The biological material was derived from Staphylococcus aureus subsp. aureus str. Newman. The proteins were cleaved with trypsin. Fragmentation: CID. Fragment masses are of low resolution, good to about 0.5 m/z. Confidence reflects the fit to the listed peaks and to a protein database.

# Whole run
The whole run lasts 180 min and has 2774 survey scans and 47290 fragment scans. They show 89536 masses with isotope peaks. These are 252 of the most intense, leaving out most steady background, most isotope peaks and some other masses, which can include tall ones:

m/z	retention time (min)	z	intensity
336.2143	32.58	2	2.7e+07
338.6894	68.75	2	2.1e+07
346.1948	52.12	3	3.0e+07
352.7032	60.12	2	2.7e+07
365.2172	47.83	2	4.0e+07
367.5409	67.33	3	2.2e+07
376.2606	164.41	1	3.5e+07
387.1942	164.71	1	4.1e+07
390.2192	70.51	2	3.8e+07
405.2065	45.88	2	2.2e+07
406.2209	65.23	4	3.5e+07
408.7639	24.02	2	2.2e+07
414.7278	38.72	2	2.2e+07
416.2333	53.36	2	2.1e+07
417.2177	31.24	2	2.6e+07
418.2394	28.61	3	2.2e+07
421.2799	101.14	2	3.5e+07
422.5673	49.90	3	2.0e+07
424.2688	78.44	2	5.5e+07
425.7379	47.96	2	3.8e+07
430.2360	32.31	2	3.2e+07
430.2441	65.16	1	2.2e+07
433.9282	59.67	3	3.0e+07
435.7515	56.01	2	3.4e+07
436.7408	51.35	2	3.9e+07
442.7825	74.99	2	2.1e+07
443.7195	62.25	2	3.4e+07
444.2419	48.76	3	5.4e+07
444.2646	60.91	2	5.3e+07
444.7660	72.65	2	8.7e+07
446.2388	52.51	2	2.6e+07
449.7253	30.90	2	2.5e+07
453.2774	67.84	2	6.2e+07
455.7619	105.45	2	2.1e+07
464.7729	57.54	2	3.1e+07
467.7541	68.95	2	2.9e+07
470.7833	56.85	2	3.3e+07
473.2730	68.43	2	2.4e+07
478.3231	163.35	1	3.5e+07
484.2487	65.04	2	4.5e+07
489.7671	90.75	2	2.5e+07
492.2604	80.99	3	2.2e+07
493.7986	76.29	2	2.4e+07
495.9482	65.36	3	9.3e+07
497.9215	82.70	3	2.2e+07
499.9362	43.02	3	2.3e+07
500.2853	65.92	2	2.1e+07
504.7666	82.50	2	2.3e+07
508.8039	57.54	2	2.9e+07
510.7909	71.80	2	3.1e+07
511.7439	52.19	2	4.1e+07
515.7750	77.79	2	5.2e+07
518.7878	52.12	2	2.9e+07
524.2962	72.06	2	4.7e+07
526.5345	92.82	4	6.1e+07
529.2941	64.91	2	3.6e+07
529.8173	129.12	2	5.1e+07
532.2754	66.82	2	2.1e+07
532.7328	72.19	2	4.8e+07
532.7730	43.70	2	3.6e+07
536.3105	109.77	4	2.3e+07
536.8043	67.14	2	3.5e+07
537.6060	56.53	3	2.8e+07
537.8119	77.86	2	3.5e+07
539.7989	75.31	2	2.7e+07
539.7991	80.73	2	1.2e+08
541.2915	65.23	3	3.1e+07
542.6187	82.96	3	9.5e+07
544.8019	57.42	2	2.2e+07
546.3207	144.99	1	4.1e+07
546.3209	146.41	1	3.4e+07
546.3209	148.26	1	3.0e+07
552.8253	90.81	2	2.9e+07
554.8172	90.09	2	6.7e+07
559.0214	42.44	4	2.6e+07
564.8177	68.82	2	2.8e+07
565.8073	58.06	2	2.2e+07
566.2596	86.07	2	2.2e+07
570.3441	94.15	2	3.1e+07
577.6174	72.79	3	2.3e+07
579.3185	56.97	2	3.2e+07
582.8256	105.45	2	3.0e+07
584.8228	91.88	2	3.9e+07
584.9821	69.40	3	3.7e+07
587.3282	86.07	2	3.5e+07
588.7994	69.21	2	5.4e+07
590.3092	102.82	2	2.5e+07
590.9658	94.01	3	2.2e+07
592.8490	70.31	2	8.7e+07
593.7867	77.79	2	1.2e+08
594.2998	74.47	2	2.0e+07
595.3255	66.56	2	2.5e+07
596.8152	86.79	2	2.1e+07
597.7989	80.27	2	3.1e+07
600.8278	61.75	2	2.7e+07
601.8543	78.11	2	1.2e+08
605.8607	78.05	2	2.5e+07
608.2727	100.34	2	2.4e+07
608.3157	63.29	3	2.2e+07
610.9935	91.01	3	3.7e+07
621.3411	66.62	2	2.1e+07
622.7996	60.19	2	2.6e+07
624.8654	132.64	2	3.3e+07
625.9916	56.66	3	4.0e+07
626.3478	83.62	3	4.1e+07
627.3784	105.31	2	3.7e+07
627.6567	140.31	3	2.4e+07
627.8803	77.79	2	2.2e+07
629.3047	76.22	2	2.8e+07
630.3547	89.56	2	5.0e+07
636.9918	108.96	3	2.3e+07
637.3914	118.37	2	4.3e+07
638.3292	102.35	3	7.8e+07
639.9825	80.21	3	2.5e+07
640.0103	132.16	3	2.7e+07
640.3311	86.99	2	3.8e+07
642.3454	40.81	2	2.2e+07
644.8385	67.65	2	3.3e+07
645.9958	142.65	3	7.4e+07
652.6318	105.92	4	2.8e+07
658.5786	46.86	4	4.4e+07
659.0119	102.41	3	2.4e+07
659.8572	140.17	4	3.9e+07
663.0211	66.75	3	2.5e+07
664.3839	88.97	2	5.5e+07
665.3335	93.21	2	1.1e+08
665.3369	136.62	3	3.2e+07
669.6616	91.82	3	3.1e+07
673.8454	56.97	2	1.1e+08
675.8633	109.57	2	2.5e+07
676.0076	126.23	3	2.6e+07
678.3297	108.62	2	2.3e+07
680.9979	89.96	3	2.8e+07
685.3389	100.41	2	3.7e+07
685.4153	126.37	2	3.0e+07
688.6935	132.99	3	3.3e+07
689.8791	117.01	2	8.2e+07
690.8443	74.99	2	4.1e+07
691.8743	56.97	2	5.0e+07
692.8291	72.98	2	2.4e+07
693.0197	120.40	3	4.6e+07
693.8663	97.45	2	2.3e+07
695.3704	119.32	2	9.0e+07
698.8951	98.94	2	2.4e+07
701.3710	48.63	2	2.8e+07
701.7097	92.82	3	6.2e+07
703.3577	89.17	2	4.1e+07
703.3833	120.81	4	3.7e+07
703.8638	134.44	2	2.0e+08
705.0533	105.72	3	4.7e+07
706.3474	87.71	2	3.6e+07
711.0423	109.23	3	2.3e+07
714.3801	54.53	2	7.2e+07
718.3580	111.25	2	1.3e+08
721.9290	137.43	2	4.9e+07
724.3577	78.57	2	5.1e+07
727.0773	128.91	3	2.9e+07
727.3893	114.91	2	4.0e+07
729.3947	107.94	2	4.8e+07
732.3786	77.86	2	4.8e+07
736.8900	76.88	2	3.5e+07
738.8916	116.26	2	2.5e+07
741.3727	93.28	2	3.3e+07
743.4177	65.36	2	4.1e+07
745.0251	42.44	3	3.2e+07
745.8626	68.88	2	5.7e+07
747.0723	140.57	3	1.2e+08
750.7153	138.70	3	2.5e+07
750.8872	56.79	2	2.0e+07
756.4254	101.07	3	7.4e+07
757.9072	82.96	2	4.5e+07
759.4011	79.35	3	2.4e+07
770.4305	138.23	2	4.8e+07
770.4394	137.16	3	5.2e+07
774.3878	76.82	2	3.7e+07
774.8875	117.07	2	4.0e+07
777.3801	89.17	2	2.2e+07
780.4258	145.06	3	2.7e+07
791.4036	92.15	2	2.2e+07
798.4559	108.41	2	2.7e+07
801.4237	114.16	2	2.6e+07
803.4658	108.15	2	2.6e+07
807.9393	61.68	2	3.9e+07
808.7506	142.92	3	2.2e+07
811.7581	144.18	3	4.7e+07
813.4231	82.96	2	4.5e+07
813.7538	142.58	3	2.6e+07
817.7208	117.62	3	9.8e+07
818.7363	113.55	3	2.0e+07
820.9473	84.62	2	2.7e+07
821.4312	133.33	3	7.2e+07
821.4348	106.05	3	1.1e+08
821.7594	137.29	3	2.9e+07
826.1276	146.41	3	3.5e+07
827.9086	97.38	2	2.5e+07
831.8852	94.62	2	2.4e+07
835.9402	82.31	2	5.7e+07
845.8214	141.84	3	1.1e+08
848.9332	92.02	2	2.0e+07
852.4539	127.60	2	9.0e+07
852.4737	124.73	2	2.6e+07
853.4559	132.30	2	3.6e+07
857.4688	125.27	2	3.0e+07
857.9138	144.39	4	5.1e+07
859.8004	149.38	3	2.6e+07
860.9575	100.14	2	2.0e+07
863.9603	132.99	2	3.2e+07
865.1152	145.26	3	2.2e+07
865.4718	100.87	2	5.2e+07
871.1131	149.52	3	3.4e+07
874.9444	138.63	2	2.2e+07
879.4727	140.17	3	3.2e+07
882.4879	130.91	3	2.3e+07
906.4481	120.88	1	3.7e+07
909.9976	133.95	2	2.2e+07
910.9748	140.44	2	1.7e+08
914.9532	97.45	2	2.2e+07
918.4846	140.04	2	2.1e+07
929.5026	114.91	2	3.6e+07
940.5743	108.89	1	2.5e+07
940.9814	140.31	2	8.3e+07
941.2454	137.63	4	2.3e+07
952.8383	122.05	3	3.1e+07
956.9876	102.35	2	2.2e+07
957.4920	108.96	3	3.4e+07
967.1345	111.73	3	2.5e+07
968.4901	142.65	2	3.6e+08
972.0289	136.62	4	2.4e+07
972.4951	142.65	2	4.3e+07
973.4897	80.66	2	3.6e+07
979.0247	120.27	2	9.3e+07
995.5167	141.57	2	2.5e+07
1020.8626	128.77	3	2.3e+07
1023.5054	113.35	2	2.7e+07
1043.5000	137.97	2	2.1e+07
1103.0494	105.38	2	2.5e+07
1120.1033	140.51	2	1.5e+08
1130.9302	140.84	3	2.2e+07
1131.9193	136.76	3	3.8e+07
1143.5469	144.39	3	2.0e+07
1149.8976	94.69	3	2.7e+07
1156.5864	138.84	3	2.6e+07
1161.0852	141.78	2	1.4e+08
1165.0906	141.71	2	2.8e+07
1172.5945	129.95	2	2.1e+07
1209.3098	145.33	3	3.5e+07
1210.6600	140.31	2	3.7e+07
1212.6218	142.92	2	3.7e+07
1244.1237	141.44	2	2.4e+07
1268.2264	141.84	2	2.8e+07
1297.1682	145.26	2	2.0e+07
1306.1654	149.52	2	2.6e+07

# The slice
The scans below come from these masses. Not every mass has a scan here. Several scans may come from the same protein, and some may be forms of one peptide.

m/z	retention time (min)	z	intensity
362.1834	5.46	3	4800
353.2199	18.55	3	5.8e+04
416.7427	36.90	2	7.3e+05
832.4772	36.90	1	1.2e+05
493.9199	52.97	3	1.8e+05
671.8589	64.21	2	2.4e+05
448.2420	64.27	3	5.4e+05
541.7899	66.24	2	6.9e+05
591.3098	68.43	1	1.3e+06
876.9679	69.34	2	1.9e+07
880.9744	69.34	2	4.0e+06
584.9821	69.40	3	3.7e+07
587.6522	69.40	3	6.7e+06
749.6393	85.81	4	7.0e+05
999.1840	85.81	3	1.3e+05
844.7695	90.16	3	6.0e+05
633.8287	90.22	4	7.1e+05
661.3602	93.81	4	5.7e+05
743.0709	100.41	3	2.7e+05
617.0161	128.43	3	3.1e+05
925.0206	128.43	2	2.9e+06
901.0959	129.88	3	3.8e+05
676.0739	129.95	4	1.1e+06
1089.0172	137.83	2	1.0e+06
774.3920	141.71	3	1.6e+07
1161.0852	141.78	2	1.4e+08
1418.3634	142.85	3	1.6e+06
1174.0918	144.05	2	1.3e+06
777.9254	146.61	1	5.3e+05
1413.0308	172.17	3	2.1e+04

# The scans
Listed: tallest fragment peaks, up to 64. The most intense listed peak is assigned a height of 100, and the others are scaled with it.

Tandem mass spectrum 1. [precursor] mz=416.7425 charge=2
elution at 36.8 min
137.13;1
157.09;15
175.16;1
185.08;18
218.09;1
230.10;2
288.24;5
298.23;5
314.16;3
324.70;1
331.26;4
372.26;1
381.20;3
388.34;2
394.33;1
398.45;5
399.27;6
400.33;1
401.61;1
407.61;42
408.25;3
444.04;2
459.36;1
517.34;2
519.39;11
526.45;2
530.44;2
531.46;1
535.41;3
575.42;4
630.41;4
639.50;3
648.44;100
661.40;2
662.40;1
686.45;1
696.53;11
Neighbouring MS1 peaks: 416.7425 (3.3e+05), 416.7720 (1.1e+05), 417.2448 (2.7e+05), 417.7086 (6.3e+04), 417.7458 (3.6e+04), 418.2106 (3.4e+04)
Peptide matches:
1. AIETSLAK, fairly high
Source protein: Lipoprotein (NWMN_0428, A0A0H3K722)
Annotation: y3 331.26 | y5 519.39 | y6 648.44 | y7++ 381.20 | b2 185.08 | y6-H2O 630.41 | a2 157.09 | prec-H2O++ 407.61

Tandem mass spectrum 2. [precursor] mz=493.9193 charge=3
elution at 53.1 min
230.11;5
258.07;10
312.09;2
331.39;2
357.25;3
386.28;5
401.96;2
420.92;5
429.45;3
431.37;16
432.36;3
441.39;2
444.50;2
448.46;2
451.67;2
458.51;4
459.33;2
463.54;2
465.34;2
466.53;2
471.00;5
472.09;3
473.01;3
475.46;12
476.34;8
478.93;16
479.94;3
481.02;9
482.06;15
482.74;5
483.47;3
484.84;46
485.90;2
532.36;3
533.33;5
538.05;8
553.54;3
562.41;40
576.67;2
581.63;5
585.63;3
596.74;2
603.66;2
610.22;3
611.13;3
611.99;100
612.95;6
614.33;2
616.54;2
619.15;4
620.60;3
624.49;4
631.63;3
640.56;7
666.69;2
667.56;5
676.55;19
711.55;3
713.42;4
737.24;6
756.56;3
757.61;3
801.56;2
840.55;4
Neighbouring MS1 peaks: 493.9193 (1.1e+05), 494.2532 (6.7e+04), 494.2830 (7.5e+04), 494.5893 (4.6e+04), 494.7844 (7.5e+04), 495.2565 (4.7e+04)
Peptide matches:
1. (+57.02)-AEVYVLSKDEGGR, medium
Source protein: Elongation factor Tu (tuf, A6QEK0), if the peptide is right
Annotation: y5 533.33 | y8++ 431.37 | y9++ 481.02 | y10++ 562.41 | y11++ 611.99 | y12++ 676.55 | b2 258.07 | b3 357.25 | a2 230.11

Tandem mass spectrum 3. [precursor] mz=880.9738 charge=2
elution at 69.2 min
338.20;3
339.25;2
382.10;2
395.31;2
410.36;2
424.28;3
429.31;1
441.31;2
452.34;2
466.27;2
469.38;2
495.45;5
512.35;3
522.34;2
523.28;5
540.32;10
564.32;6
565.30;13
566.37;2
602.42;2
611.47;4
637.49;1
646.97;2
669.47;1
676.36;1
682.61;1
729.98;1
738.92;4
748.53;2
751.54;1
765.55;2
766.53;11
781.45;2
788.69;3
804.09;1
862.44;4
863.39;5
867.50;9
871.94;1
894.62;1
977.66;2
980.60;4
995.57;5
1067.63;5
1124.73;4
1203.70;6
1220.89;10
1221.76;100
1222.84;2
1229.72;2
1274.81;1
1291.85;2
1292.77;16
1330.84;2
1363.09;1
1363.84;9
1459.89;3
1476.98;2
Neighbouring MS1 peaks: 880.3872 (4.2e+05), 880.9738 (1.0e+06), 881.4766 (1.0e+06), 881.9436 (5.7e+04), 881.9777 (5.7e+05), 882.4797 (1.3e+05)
Peptide matches:
1. GQVLAAPGSITPHTEFK(+8.01), high
Source protein: Elongation factor Tu (tuf, A6QEK0)
Annotation: y5 669.47 | y6 766.53 | y7 867.50 | y8 980.60 | y9 1067.63 | y10 1124.73 | y11 1221.76 | y11++ 611.47 | y12 1292.77 | y12++ 646.97 | y13 1363.84 | y14++ 738.92 | y15++ 788.69 | b5 469.38 | b6 540.32 | b10 894.62 | b11 995.57 | b13 1229.72 | b14 1330.84 | y11-H2O 1203.70 | b6-NH3 523.28 | b11-H2O 977.66 | a6 512.35 | y11 iso1 1222.84

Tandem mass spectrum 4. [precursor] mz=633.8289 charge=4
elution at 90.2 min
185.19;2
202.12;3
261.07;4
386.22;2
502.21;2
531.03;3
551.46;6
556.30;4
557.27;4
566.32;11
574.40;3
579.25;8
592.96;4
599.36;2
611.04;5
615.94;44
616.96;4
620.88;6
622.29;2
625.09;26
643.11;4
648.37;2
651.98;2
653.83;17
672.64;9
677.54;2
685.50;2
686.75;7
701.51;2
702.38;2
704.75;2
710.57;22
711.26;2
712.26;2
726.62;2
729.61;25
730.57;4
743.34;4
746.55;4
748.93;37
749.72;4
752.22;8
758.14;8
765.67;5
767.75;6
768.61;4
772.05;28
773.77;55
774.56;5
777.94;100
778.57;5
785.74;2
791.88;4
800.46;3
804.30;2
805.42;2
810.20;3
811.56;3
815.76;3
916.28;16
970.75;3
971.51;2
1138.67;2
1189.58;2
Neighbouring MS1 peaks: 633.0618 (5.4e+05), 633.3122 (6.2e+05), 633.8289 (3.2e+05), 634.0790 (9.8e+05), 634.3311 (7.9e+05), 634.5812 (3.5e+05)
Peptide matches:
1. SNSDAVKPYINIVAVNDKDLDNK, high
Source protein: Lipoprotein (NWMN_0428, A0A0H3K722)
Annotation: y10++ 566.32 | y11++ 615.94 | y12++ 672.64 | y13++ 729.61 | y16++ 916.28 | y17+++ 653.83 | y19+++ 710.57 | y20+++ 748.93 | b2 202.12 | b6 574.40 | b11 1189.58 | b12++ 651.98 | b13++ 701.51 | b4-H2O 386.22 | b6-H2O 556.30 | b21-H2O+++ 752.22

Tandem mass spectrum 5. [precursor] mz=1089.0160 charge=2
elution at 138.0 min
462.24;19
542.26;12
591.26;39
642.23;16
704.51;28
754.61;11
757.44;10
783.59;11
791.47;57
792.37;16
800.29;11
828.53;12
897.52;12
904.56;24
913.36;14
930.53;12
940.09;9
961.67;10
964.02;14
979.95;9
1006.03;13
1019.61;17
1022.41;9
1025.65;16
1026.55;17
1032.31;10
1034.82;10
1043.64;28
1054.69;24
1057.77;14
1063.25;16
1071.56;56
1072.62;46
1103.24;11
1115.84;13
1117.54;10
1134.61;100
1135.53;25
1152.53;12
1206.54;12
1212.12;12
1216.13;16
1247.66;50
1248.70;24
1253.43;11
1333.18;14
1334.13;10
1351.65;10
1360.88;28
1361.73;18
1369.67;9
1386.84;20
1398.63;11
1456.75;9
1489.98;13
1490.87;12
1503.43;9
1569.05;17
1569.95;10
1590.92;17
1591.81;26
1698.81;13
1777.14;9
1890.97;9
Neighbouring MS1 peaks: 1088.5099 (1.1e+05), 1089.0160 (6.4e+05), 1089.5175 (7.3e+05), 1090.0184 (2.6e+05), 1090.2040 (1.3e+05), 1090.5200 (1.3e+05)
Peptide matches:
1. NATDNATELIDDLSLEYNR(+10.01), high
Source protein: ATP synthase gamma chain (atpG, A6QIU8)
Annotation: y3 462.24 | y4 591.26 | y5 704.51 | y6 791.47 | y7 904.56 | y8 1019.61 | y9 1134.61 | y10 1247.66 | y11 1360.88 | y13 1590.92 | y16 1890.97 | y18++ 1032.31 | b9 930.53 | b10 1043.64 | b13 1386.84 | b10-H2O 1025.65 | b10-NH3 1026.55 | b13-NH3 1369.67 | b14-NH3 1456.75 | b16-NH3 1698.81 | y6 iso1 792.37 | y9 iso1 1135.53 | y10 iso1 1248.70 | y11 iso1 1361.73

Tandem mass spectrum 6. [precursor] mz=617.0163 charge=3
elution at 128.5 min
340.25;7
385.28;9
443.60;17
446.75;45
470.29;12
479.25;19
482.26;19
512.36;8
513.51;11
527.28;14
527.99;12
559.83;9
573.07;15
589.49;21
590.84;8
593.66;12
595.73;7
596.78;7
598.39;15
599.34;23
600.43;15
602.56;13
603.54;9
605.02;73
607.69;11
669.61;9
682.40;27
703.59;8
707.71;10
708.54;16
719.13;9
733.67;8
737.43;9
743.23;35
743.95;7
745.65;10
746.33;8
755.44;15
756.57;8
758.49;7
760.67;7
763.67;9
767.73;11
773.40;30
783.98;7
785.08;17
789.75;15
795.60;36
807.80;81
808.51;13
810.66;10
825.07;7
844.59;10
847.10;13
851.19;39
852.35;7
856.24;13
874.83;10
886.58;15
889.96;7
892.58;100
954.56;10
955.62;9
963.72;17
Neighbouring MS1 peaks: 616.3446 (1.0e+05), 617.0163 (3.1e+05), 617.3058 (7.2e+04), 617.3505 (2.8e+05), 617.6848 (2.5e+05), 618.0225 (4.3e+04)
Peptide matches:
1. ISALSTTVLAPLGIYSDK, high
Source protein: Lipoprotein (NWMN_0428, A0A0H3K722)
Annotation: y4 512.36 | y6 682.40 | y7 795.60 | y8 892.58 | y8++ 446.75 | y9 963.72 | y9++ 482.26 | y15++ 789.75 | y16++ 825.07 | b4 385.28 | b8 773.40 | b9 886.58 | b10++ 479.25 | b11++ 527.99 | b14++ 669.61 | b8-H2O 755.44 | b8-H2O iso1 756.57

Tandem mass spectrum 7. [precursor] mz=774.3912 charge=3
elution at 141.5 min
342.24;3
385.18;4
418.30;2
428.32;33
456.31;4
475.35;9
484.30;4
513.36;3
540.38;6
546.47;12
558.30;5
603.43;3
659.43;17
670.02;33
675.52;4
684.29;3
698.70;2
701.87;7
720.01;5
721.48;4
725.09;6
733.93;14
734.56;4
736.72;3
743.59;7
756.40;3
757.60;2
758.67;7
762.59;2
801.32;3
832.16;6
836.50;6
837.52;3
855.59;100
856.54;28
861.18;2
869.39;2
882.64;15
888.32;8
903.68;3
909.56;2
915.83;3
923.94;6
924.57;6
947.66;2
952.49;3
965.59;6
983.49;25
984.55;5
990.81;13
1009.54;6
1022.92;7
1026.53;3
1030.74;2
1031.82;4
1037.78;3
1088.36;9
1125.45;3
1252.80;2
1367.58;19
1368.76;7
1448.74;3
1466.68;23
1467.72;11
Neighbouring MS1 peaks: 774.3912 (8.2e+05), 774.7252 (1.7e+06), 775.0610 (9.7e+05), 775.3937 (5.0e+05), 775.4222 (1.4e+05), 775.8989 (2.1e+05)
Peptide matches:
1. DLLSEYDFPGDDVPVIAGSALK, high
Source protein: Elongation factor Tu (tuf, A6QEK0)
Annotation: y4 418.30 | y5 475.35 | y6 546.47 | y7 659.43 | y8 758.67 | y9 855.59 | y9++ 428.32 | y14++ 670.02 | y15++ 743.59 | y17++ 882.64 | y19++ 990.81 | b3 342.24 | b5 558.30 | b6 721.48 | b7 836.50 | b8 983.49 | b12 1367.58 | b12++ 684.29 | b13 1466.68 | b13++ 733.93 | b17++ 923.94 | b18++ 952.49 | b21++ 1088.36 | b5-H2O 540.38 | y9 iso1 856.54 | b8 iso1 984.55 | b12 iso1 1368.76 | b13 iso1 1467.72

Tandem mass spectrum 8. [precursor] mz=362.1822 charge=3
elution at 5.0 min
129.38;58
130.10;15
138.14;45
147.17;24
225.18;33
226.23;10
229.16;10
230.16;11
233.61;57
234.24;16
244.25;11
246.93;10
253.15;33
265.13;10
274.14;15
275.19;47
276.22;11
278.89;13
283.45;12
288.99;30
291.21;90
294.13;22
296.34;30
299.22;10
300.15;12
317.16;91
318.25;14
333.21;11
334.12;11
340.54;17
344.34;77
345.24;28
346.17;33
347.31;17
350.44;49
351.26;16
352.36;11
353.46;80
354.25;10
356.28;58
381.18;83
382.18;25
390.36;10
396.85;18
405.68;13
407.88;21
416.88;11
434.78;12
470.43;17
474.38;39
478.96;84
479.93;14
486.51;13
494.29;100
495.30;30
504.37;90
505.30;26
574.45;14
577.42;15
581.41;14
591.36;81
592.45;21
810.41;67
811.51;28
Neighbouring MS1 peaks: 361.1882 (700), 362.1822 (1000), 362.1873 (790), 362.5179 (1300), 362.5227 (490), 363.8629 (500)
Peptide matches:
1. HDQISNDKK, fairly high
Source protein: Epimerase family protein SAV0769 (SAV0769, Q99VK8)
Annotation: y1 147.17 | y2 275.19 | y2++ 138.14 | y3 390.36 | y4 504.37 | y5 591.36 | y5++ 296.34 | y7++ 416.88 | y8++ 474.38 | b2 253.15 | b3 381.18 | b4 494.29 | b5 581.41 | b5++ 291.21 | b7 810.41 | b7++ 405.68 | y1-NH3 130.10 | b7-H2O++ 396.85 | a2 225.18 | prec-H2O+++ 356.28 | b3 iso1 382.18 | b4 iso1 495.30 | y4 iso1 505.30 | y5 iso1 592.45 | b7 iso1 811.51

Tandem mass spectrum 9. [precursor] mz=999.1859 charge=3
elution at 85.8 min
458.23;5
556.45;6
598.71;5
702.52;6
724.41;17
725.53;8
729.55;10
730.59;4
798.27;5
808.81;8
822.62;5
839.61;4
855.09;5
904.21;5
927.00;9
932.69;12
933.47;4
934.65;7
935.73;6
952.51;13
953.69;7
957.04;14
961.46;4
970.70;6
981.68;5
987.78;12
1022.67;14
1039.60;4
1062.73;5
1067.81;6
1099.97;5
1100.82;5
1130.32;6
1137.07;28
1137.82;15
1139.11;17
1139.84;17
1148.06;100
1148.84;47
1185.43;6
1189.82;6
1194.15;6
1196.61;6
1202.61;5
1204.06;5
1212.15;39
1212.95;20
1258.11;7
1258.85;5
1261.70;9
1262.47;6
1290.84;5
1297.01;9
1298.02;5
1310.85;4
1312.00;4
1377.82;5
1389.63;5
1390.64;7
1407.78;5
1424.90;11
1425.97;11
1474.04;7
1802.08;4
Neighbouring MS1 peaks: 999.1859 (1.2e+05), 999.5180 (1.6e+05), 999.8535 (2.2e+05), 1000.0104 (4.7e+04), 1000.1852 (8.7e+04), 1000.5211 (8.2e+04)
Peptide matches:
1. SNSDAVKPYINIVAVNDKDLDNKTYAK, high
Source protein: Lipoprotein (NWMN_0428, A0A0H3K722)
Annotation: y6 724.41 | y7 839.61 | y8 952.51 | y11 1310.85 | y12 1424.90 | y16++ 904.21 | y20++ 1148.06 | y21++ 1212.15 | y23++ 1297.01 | b7 702.52 | b19++ 1022.67 | b21++ 1137.07 | b25+++ 927.00 | b5-NH3 458.23 | y6 iso1 725.53 | y8 iso1 953.69 | y11 iso1 1312.00

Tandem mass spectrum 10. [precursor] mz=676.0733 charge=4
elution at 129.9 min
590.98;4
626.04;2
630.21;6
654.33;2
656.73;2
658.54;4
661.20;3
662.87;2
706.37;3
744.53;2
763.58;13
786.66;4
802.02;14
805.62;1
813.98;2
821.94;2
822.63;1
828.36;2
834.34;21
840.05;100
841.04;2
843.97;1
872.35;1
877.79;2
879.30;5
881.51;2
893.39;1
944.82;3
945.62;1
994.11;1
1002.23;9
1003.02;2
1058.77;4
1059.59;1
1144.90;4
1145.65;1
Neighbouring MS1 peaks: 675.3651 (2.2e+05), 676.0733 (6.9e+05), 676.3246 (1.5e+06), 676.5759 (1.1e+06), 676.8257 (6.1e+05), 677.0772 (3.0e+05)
Peptide matches:
1. ALNDGDIDMNAFQHFAFLDQYKK, high
Source protein: Lipoprotein (NWMN_0428, A0A0H3K722)
Annotation: y12++ 786.66 | y17++ 1058.77 | y18+++ 744.53 | y20+++ 802.02 | y21+++ 840.05 | y19+++ or b14-NH3++ 763.58 | y16++ or b18-H2O++ 1002.23

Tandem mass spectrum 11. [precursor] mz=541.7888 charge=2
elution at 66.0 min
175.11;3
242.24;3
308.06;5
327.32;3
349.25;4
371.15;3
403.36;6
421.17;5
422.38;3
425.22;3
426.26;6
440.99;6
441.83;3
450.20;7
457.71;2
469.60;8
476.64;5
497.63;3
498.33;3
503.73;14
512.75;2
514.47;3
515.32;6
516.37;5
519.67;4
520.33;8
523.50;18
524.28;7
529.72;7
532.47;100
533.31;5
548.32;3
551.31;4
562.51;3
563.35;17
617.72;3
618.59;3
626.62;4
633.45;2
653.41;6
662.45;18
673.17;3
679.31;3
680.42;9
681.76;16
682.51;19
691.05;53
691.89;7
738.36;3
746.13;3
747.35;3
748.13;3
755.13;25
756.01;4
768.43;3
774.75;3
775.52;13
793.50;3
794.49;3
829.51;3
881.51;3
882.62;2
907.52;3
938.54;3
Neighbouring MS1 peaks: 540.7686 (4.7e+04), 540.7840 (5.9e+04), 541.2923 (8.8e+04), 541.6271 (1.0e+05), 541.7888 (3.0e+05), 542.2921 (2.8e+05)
Peptide matches:
1. SGYLVITSDK, high
Source protein: ATP synthase gamma chain (atpG, A6QIU8)
Annotation: y3 349.25 | y4 450.20 | y5 563.35 | y6 662.45 | y7 775.52 | y8 938.54 | b4 421.17 | b5 520.33 | b6 633.45 | a8 793.50 | prec-H2O++ 532.47

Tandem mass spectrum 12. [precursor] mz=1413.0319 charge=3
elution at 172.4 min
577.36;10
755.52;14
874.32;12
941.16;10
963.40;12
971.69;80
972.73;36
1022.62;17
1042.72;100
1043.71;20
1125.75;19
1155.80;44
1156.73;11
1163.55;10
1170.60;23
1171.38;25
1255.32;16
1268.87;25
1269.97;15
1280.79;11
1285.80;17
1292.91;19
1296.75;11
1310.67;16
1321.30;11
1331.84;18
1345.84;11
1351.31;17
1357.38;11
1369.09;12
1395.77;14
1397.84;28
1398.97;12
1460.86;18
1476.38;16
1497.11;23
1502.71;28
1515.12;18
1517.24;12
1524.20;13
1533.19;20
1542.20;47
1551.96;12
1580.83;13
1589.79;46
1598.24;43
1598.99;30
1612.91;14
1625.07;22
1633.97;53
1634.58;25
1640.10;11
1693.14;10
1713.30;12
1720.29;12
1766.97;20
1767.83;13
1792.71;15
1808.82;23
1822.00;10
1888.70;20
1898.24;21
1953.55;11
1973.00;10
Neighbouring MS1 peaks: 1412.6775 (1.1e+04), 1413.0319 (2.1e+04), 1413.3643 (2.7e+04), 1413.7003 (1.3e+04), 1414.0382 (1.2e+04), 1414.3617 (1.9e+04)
Peptide matches:
1. TTDVTGVVHLPEGTEMVMPGDNVEMTVELIAPIAIEDGTR, fairly high
Source protein: Elongation factor Tu (tuf, A6QEK0)
Annotation: y5 577.36 | y9 971.69 | y10 1042.72 | y11 1155.80 | y12 1268.87 | y13 1397.84 | y14 1497.11 | y22++ 1170.60 | y24++ 1285.80 | y25++ 1351.31 | y38+++ 1345.84 | b17 1766.97 | b24++ 1255.32 | b29++ 1542.20 | b31++ 1633.97 | b8-H2O 755.52 | b28-H2O++ 1476.38 | b31-H2O++ 1625.07 | b30++ or y15 1598.24 | y9 iso1 972.73 | y10 iso1 1043.71 | y11 iso1 1156.73 | y12 iso1 1269.97 | y13 iso1 1398.97 | b17 iso1 1767.83

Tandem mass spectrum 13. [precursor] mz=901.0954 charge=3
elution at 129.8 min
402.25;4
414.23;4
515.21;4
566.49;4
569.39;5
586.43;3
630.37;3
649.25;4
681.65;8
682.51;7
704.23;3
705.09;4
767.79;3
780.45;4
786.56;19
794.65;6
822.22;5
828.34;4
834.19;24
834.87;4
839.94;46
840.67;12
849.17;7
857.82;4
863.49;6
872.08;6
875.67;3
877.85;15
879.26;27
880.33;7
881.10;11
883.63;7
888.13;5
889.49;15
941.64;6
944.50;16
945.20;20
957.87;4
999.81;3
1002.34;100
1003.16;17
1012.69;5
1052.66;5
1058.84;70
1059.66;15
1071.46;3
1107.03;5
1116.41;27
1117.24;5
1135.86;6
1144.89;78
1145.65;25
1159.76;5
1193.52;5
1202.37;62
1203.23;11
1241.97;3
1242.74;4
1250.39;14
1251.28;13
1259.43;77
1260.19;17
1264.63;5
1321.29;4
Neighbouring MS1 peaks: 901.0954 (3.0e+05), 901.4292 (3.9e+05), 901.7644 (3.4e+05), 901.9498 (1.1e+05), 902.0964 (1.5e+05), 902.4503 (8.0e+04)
Peptide matches:
1. ALNDGDIDMNAFQHFAFLDQYKK, high
Source protein: Lipoprotein (NWMN_0428, A0A0H3K722)
Annotation: y4 566.49 | y6 794.65 | y7 941.64 | y8 1012.69 | y9 1159.76 | y13++ 822.22 | y14++ 879.26 | y15++ 944.50 | y16++ 1002.34 | y17++ 1058.84 | y18++ 1116.41 | y19++ 1144.89 | y20++ 1202.37 | y21++ 1259.43 | y21+++ 839.94 | y22+++ 877.85 | b4 414.23 | b6 586.43 | b16++ 881.10 | y21-H2O++ 1250.39 | b6-NH3 569.39 | y12++ or a8 786.56

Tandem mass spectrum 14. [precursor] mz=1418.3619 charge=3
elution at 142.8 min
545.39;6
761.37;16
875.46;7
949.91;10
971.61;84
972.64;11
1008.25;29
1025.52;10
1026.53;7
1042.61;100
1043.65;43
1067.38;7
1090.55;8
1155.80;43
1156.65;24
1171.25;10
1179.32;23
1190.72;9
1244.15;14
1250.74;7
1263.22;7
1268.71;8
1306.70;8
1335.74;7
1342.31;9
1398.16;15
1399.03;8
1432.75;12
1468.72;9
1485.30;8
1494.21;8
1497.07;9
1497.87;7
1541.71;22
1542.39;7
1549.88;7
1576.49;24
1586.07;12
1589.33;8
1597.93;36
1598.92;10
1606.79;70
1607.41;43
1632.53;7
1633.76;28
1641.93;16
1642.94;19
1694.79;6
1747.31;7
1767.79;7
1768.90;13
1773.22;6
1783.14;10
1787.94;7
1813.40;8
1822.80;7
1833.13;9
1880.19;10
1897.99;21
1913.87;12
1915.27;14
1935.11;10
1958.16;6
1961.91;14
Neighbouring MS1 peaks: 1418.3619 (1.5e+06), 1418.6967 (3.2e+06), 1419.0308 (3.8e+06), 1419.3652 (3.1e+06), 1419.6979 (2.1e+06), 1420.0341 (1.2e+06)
Peptide matches:
1. TTDVTGVVHLPEGTEMVMPGDNVEM(+15.99)TVELIAPIAIEDGTR, low
2. TTDVTGVVHLPEGTEMVM(+15.99)PGDNVEMTVELIAPIAIEDGTR, very low
3. TTDVTGVVHLPEGTEM(+15.99)VMPGDNVEMTVELIAPIAIEDGTR, very low
The doubt is over which residue is modified.
Source protein: Elongation factor Tu (tuf, A6QEK0)
Annotation (best match): y7 761.37 | y9 971.61 | y10 1042.61 | y11 1155.80 | y12 1268.71 | y14 1497.07 | y15 1597.93 | y23++ 1244.15 | b13 1306.70 | b18 1897.99 | b23++ 1190.72 | b29++ 1549.88 | b31++ 1641.93 | y10-NH3 1025.52 | y12-H2O 1250.74 | y9 iso1 972.64 | y10 iso1 1043.65 | y11 iso1 1156.65 | y14 iso1 1497.87 | y15 iso1 1598.92

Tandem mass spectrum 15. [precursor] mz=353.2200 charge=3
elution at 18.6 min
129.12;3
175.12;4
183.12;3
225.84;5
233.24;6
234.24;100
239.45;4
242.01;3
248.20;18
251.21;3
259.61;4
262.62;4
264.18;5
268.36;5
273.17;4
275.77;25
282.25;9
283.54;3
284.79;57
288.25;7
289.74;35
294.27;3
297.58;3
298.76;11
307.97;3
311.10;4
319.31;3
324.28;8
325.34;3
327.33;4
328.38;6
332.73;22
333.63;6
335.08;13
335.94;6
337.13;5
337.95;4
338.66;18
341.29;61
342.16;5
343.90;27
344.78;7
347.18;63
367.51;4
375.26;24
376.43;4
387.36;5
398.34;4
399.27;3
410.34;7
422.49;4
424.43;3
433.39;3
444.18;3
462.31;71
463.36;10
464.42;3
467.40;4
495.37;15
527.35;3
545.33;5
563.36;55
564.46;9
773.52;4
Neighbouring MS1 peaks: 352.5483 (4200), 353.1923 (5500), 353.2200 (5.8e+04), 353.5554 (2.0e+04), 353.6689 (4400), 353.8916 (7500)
Peptide matches:
1. RKPITSSLR, high
Source protein: Sau1hsdS2 (B0FFT7)
Annotation: y1 175.12 | y2 288.25 | y3 375.26 | y4 462.31 | y5 563.36 | y5++ 282.25 | y6++ 338.66 | y7 773.52 | y7++ 387.36 | b4 495.37 | b4++ 248.20 | b5++ 298.76 | b5-H2O++ 289.74 | a1 129.12 | prec-H2O+++ 347.18 | y3 iso1 376.43 | y4 iso1 463.36 | y5 iso1 564.46

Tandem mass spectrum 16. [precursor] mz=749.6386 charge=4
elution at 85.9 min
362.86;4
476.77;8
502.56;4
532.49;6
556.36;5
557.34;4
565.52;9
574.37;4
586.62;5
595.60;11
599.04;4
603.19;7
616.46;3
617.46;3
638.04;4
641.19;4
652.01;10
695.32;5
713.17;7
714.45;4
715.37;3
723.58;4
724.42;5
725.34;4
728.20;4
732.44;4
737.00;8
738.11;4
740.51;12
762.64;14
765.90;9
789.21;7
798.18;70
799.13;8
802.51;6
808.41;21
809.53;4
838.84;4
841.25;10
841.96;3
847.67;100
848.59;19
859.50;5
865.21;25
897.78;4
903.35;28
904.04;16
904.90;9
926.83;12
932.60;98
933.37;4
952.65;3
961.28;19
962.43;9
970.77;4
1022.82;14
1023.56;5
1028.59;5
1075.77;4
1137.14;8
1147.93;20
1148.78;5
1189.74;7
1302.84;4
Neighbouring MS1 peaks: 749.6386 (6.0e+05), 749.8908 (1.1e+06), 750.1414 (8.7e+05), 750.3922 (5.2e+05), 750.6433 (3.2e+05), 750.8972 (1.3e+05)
Same neutral mass as scan 9, at another charge and at about the same time. Recurring here: scan 9's b19++, y6, y16++ and y20++.
Peptide matches:
1. SNSDAVKPYINIVAVNDKDLDNKTYAK, high
Source protein: Lipoprotein (NWMN_0428, A0A0H3K722)
Annotation: y6 724.42 | y8++ 476.77 | y13++ 762.64 | y14++ 798.18 | y15++ 847.67 | y15+++ 565.52 | y16++ 904.04 | y17++ 961.28 | y20++ 1147.93 | y21+++ 808.41 | y22+++ 841.25 | y23+++ 865.21 | y24+++ 903.35 | y25+++ 932.60 | b6 574.37 | b11 1189.74 | b11++ 595.60 | b12 1302.84 | b12++ 652.01 | b14++ 737.00 | b19++ 1022.82

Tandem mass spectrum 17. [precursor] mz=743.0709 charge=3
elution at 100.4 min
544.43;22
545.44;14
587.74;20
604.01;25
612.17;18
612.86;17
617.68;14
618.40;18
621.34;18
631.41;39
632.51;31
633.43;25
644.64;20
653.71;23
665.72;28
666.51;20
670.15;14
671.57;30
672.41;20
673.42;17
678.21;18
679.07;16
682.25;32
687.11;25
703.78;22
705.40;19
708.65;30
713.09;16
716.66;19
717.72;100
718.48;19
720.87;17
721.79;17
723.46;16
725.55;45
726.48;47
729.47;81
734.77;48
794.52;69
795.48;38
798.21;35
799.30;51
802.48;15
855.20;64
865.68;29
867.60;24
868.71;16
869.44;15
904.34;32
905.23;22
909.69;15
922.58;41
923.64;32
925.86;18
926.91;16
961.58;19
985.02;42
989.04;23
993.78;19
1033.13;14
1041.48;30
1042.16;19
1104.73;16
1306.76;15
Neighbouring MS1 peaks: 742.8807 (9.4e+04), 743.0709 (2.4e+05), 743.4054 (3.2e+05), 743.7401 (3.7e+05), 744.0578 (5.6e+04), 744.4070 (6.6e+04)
Peptide matches:
1. SGYLVITSDKGLAGAYSANVLK, high
Source protein: ATP synthase gamma chain (atpG, A6QIU8)
Annotation: y5 544.43 | y6 631.41 | y7 794.52 | y8 865.68 | y9 922.58 | y16++ 798.21 | y18++ 904.34 | y20++ 1042.16 | b13++ 653.71 | b14++ 682.25 | b15++ 717.72 | b16++ 799.30 | y7 iso1 795.48

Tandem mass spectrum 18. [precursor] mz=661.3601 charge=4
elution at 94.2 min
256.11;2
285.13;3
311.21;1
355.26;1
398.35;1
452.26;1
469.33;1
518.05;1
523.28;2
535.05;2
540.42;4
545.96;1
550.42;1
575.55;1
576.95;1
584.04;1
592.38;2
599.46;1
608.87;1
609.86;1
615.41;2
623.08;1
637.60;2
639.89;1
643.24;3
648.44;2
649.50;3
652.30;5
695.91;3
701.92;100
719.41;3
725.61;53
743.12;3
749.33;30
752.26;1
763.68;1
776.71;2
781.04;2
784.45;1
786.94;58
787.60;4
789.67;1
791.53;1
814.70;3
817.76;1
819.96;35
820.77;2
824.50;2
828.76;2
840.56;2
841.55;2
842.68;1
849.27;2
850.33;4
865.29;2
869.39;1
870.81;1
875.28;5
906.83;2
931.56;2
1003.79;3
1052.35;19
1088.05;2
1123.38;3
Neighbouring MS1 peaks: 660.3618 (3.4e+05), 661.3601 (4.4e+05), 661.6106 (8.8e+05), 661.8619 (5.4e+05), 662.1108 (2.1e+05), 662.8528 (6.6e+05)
Peptide matches:
1. GQVLAAPGSITPHTEFKAEVYVLSK, high
Source protein: Elongation factor Tu (tuf, A6QEK0)
Annotation: y15++ 875.28 | y18++ 1003.79 | y19++ 1052.35 | y19+++ 701.92 | y20+++ 725.61 | y21++ 1123.38 | y21+++ 749.33 | y22+++ 786.94 | y23+++ 819.96 | b3 285.13 | b6 540.42

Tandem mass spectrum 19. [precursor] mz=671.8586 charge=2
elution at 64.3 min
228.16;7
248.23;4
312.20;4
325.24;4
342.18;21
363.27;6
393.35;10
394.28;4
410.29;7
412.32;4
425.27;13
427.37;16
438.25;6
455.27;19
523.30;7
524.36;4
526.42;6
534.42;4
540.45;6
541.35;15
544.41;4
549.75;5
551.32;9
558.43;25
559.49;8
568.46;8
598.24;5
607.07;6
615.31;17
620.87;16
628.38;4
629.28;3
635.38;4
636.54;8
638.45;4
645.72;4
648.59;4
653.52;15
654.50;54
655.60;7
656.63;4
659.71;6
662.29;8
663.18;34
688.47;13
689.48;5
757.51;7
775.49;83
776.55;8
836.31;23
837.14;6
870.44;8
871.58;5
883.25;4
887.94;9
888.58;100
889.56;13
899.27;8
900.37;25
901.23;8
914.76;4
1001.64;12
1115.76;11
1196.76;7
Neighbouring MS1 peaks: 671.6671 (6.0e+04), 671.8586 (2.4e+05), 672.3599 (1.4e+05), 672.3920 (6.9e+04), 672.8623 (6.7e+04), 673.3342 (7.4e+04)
Peptide matches:
1. LNNIISFEQHK, high
Source protein: Demethylmenaquinone methyltransferase (menG, A6QH20)
Annotation: y3 412.32 | y4 541.35 | y5 688.47 | y6 775.49 | y7 888.58 | y8 1001.64 | y9 1115.76 | y9++ 558.43 | y10++ 615.31 | b2 228.16 | b3 342.18 | b4 455.27 | b5 568.46 | b10 1196.76 | y4-H2O 523.30 | y6-H2O 757.51 | b3-NH3 325.24 | b4-NH3 438.25 | b5-NH3 551.32 | b6-NH3 638.45 | a4 427.37 | a5 540.45 | prec-H2O++ 663.18 | y5 iso1 689.48 | y6 iso1 776.55 | y7 iso1 889.56

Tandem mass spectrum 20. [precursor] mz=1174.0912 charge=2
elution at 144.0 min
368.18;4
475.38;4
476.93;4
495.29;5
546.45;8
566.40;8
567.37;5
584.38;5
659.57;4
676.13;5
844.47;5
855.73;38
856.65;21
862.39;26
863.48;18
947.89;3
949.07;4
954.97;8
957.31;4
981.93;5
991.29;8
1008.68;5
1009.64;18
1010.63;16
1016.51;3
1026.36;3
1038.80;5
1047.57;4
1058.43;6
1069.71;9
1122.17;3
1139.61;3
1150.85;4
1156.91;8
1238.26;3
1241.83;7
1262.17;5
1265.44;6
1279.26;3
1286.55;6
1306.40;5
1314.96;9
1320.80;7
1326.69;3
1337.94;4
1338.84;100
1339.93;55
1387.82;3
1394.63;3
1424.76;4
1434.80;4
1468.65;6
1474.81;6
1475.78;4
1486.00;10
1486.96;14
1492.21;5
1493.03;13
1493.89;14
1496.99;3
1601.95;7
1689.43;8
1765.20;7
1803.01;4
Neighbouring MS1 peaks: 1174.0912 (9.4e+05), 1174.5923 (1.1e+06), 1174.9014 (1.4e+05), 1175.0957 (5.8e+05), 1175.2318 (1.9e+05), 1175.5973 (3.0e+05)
Relative to scan 7, this peptide measures about 26.02 Da heavier. Recurring here: that scan's y5, y6, y7 and y9. Shifted by that mass: that scan's b3 to 368.18, b5 to 584.38, b7 to 862.39, b8 to 1009.64, b13 to 1493.03.
Peptide matches:
1. (+26.02)-DLLSEYDFPGDDVPVIAGSALK, fairly high
Source protein: Elongation factor Tu (tuf, A6QEK0)
Annotation: y5 475.38 | y6 546.45 | y7 659.57 | y9 855.73 | y10 954.97 | y11 1069.71 | y13 1241.83 | y14 1338.84 | y15 1486.00 | b3 368.18 | b5 584.38 | b7 862.39 | b8 1009.64 | b13 1493.03 | y14-H2O 1320.80 | b5-H2O 566.40 | b7-H2O 844.47 | b13-H2O 1474.81 | y9 iso1 856.65 | b7 iso1 863.48 | y14 iso1 1339.93 | b13-H2O iso1 1475.78 | b13 iso1 1493.89

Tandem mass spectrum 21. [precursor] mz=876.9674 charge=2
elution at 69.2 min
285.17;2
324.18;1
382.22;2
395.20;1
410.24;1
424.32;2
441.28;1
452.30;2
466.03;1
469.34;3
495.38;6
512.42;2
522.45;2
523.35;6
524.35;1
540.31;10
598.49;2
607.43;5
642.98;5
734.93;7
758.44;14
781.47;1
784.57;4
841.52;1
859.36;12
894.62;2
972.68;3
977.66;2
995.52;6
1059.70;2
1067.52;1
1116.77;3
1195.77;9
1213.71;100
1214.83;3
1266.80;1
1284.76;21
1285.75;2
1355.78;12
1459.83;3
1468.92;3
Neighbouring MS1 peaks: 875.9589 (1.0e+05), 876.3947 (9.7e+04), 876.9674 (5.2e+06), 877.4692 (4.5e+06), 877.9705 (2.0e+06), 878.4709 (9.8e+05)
Against scan 3, the neutral mass is about 8.01 Da lighter. Recurring here: that scan's b5, b6, b10 and b11. Shifted by that mass: scan 3's y6 to 758.44, y7 to 859.36, y8 to 972.68, y10 to 1116.77, y11 to 1213.71.
Peptide matches:
1. GQVLAAPGSITPHTEFK, high
Source protein: Elongation factor Tu (tuf, A6QEK0)
Annotation: y6 758.44 | y7 859.36 | y8 972.68 | y10 1116.77 | y11 1213.71 | y11++ 607.43 | y12 1284.76 | y12++ 642.98 | y13 1355.78 | y14 1468.92 | y14++ 734.93 | y15++ 784.57 | b5 469.34 | b6 540.31 | b9 781.47 | b10 894.62 | b11 995.52 | b15 1459.83 | y11-H2O 1195.77 | b5-NH3 452.30 | b6-NH3 523.35 | b11-H2O 977.66 | a6 512.42 | y11 iso1 1214.83 | y12 iso1 1285.75

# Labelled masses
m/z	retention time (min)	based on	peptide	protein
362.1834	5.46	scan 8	HDQISNDKK	SAV0769
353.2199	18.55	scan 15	RKPITSSLR	Sau1hsdS2 (B0FFT7)
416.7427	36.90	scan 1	AIETSLAK	Lipoprotein (A0A0H3K722)
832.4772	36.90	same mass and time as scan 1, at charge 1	AIETSLAK	Lipoprotein (A0A0H3K722)
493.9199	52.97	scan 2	(+57.02)-AEVYVLSKDEGGR (uncertain)	tuf, if the peptide is right
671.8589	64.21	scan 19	LNNIISFEQHK	menG
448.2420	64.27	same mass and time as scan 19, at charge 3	LNNIISFEQHK	menG
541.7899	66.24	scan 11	SGYLVITSDK	atpG
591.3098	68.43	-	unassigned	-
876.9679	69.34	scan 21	GQVLAAPGSITPHTEFK	tuf
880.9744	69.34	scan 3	GQVLAAPGSITPHTEFK(+8.01)	tuf
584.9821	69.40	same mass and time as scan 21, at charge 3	GQVLAAPGSITPHTEFK	tuf
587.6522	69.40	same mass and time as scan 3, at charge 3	GQVLAAPGSITPHTEFK(+8.01)	tuf
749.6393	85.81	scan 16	SNSDAVKPYINIVAVNDKDLDNKTYAK	Lipoprotein (A0A0H3K722)
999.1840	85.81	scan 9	SNSDAVKPYINIVAVNDKDLDNKTYAK	Lipoprotein (A0A0H3K722)
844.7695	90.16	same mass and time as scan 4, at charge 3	SNSDAVKPYINIVAVNDKDLDNK	Lipoprotein (A0A0H3K722)
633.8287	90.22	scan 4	SNSDAVKPYINIVAVNDKDLDNK	Lipoprotein (A0A0H3K722)
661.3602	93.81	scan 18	GQVLAAPGSITPHTEFKAEVYVLSK	tuf
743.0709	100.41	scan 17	SGYLVITSDKGLAGAYSANVLK	atpG
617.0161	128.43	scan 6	ISALSTTVLAPLGIYSDK	Lipoprotein (A0A0H3K722)
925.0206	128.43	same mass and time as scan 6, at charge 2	ISALSTTVLAPLGIYSDK	Lipoprotein (A0A0H3K722)
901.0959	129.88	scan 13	ALNDGDIDMNAFQHFAFLDQYKK	Lipoprotein (A0A0H3K722)
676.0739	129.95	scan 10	ALNDGDIDMNAFQHFAFLDQYKK	Lipoprotein (A0A0H3K722)
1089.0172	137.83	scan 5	NATDNATELIDDLSLEYNR(+10.01)	atpG
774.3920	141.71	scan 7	DLLSEYDFPGDDVPVIAGSALK	tuf
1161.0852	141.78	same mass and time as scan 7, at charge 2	DLLSEYDFPGDDVPVIAGSALK	tuf
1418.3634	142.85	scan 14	TTDVTGVVHLPEGTEMVMPGDNVEM(+15.99)TVELIAPIAIEDGTR (site uncertain)	tuf
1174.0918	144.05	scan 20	(+26.02)-DLLSEYDFPGDDVPVIAGSALK	tuf
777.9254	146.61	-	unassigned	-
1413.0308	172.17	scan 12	TTDVTGVVHLPEGTEMVMPGDNVEMTVELIAPIAIEDGTR	tuf

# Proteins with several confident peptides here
- Scans 1, 4, 6, 9, 10, 13 and 16: 5 peptides of Lipoprotein (NWMN_0428, A0A0H3K722). These scans cover residues 66-88, 95-112, 213-239 and 273-280 of its 280 residues.
- Scans 3, 7, 12, 14, 18, 20 and 21: 4 peptides of Elongation factor Tu (tuf, A6QEK0). These scans cover residues 156-177, 290-314 and 335-374 of its 394 residues. Scan 2 may belong here too.
- Scans 5, 11 and 17: 3 peptides of ATP synthase gamma chain (atpG, A6QIU8). These scans cover residues 76-97 and 249-267 of its 288 residues.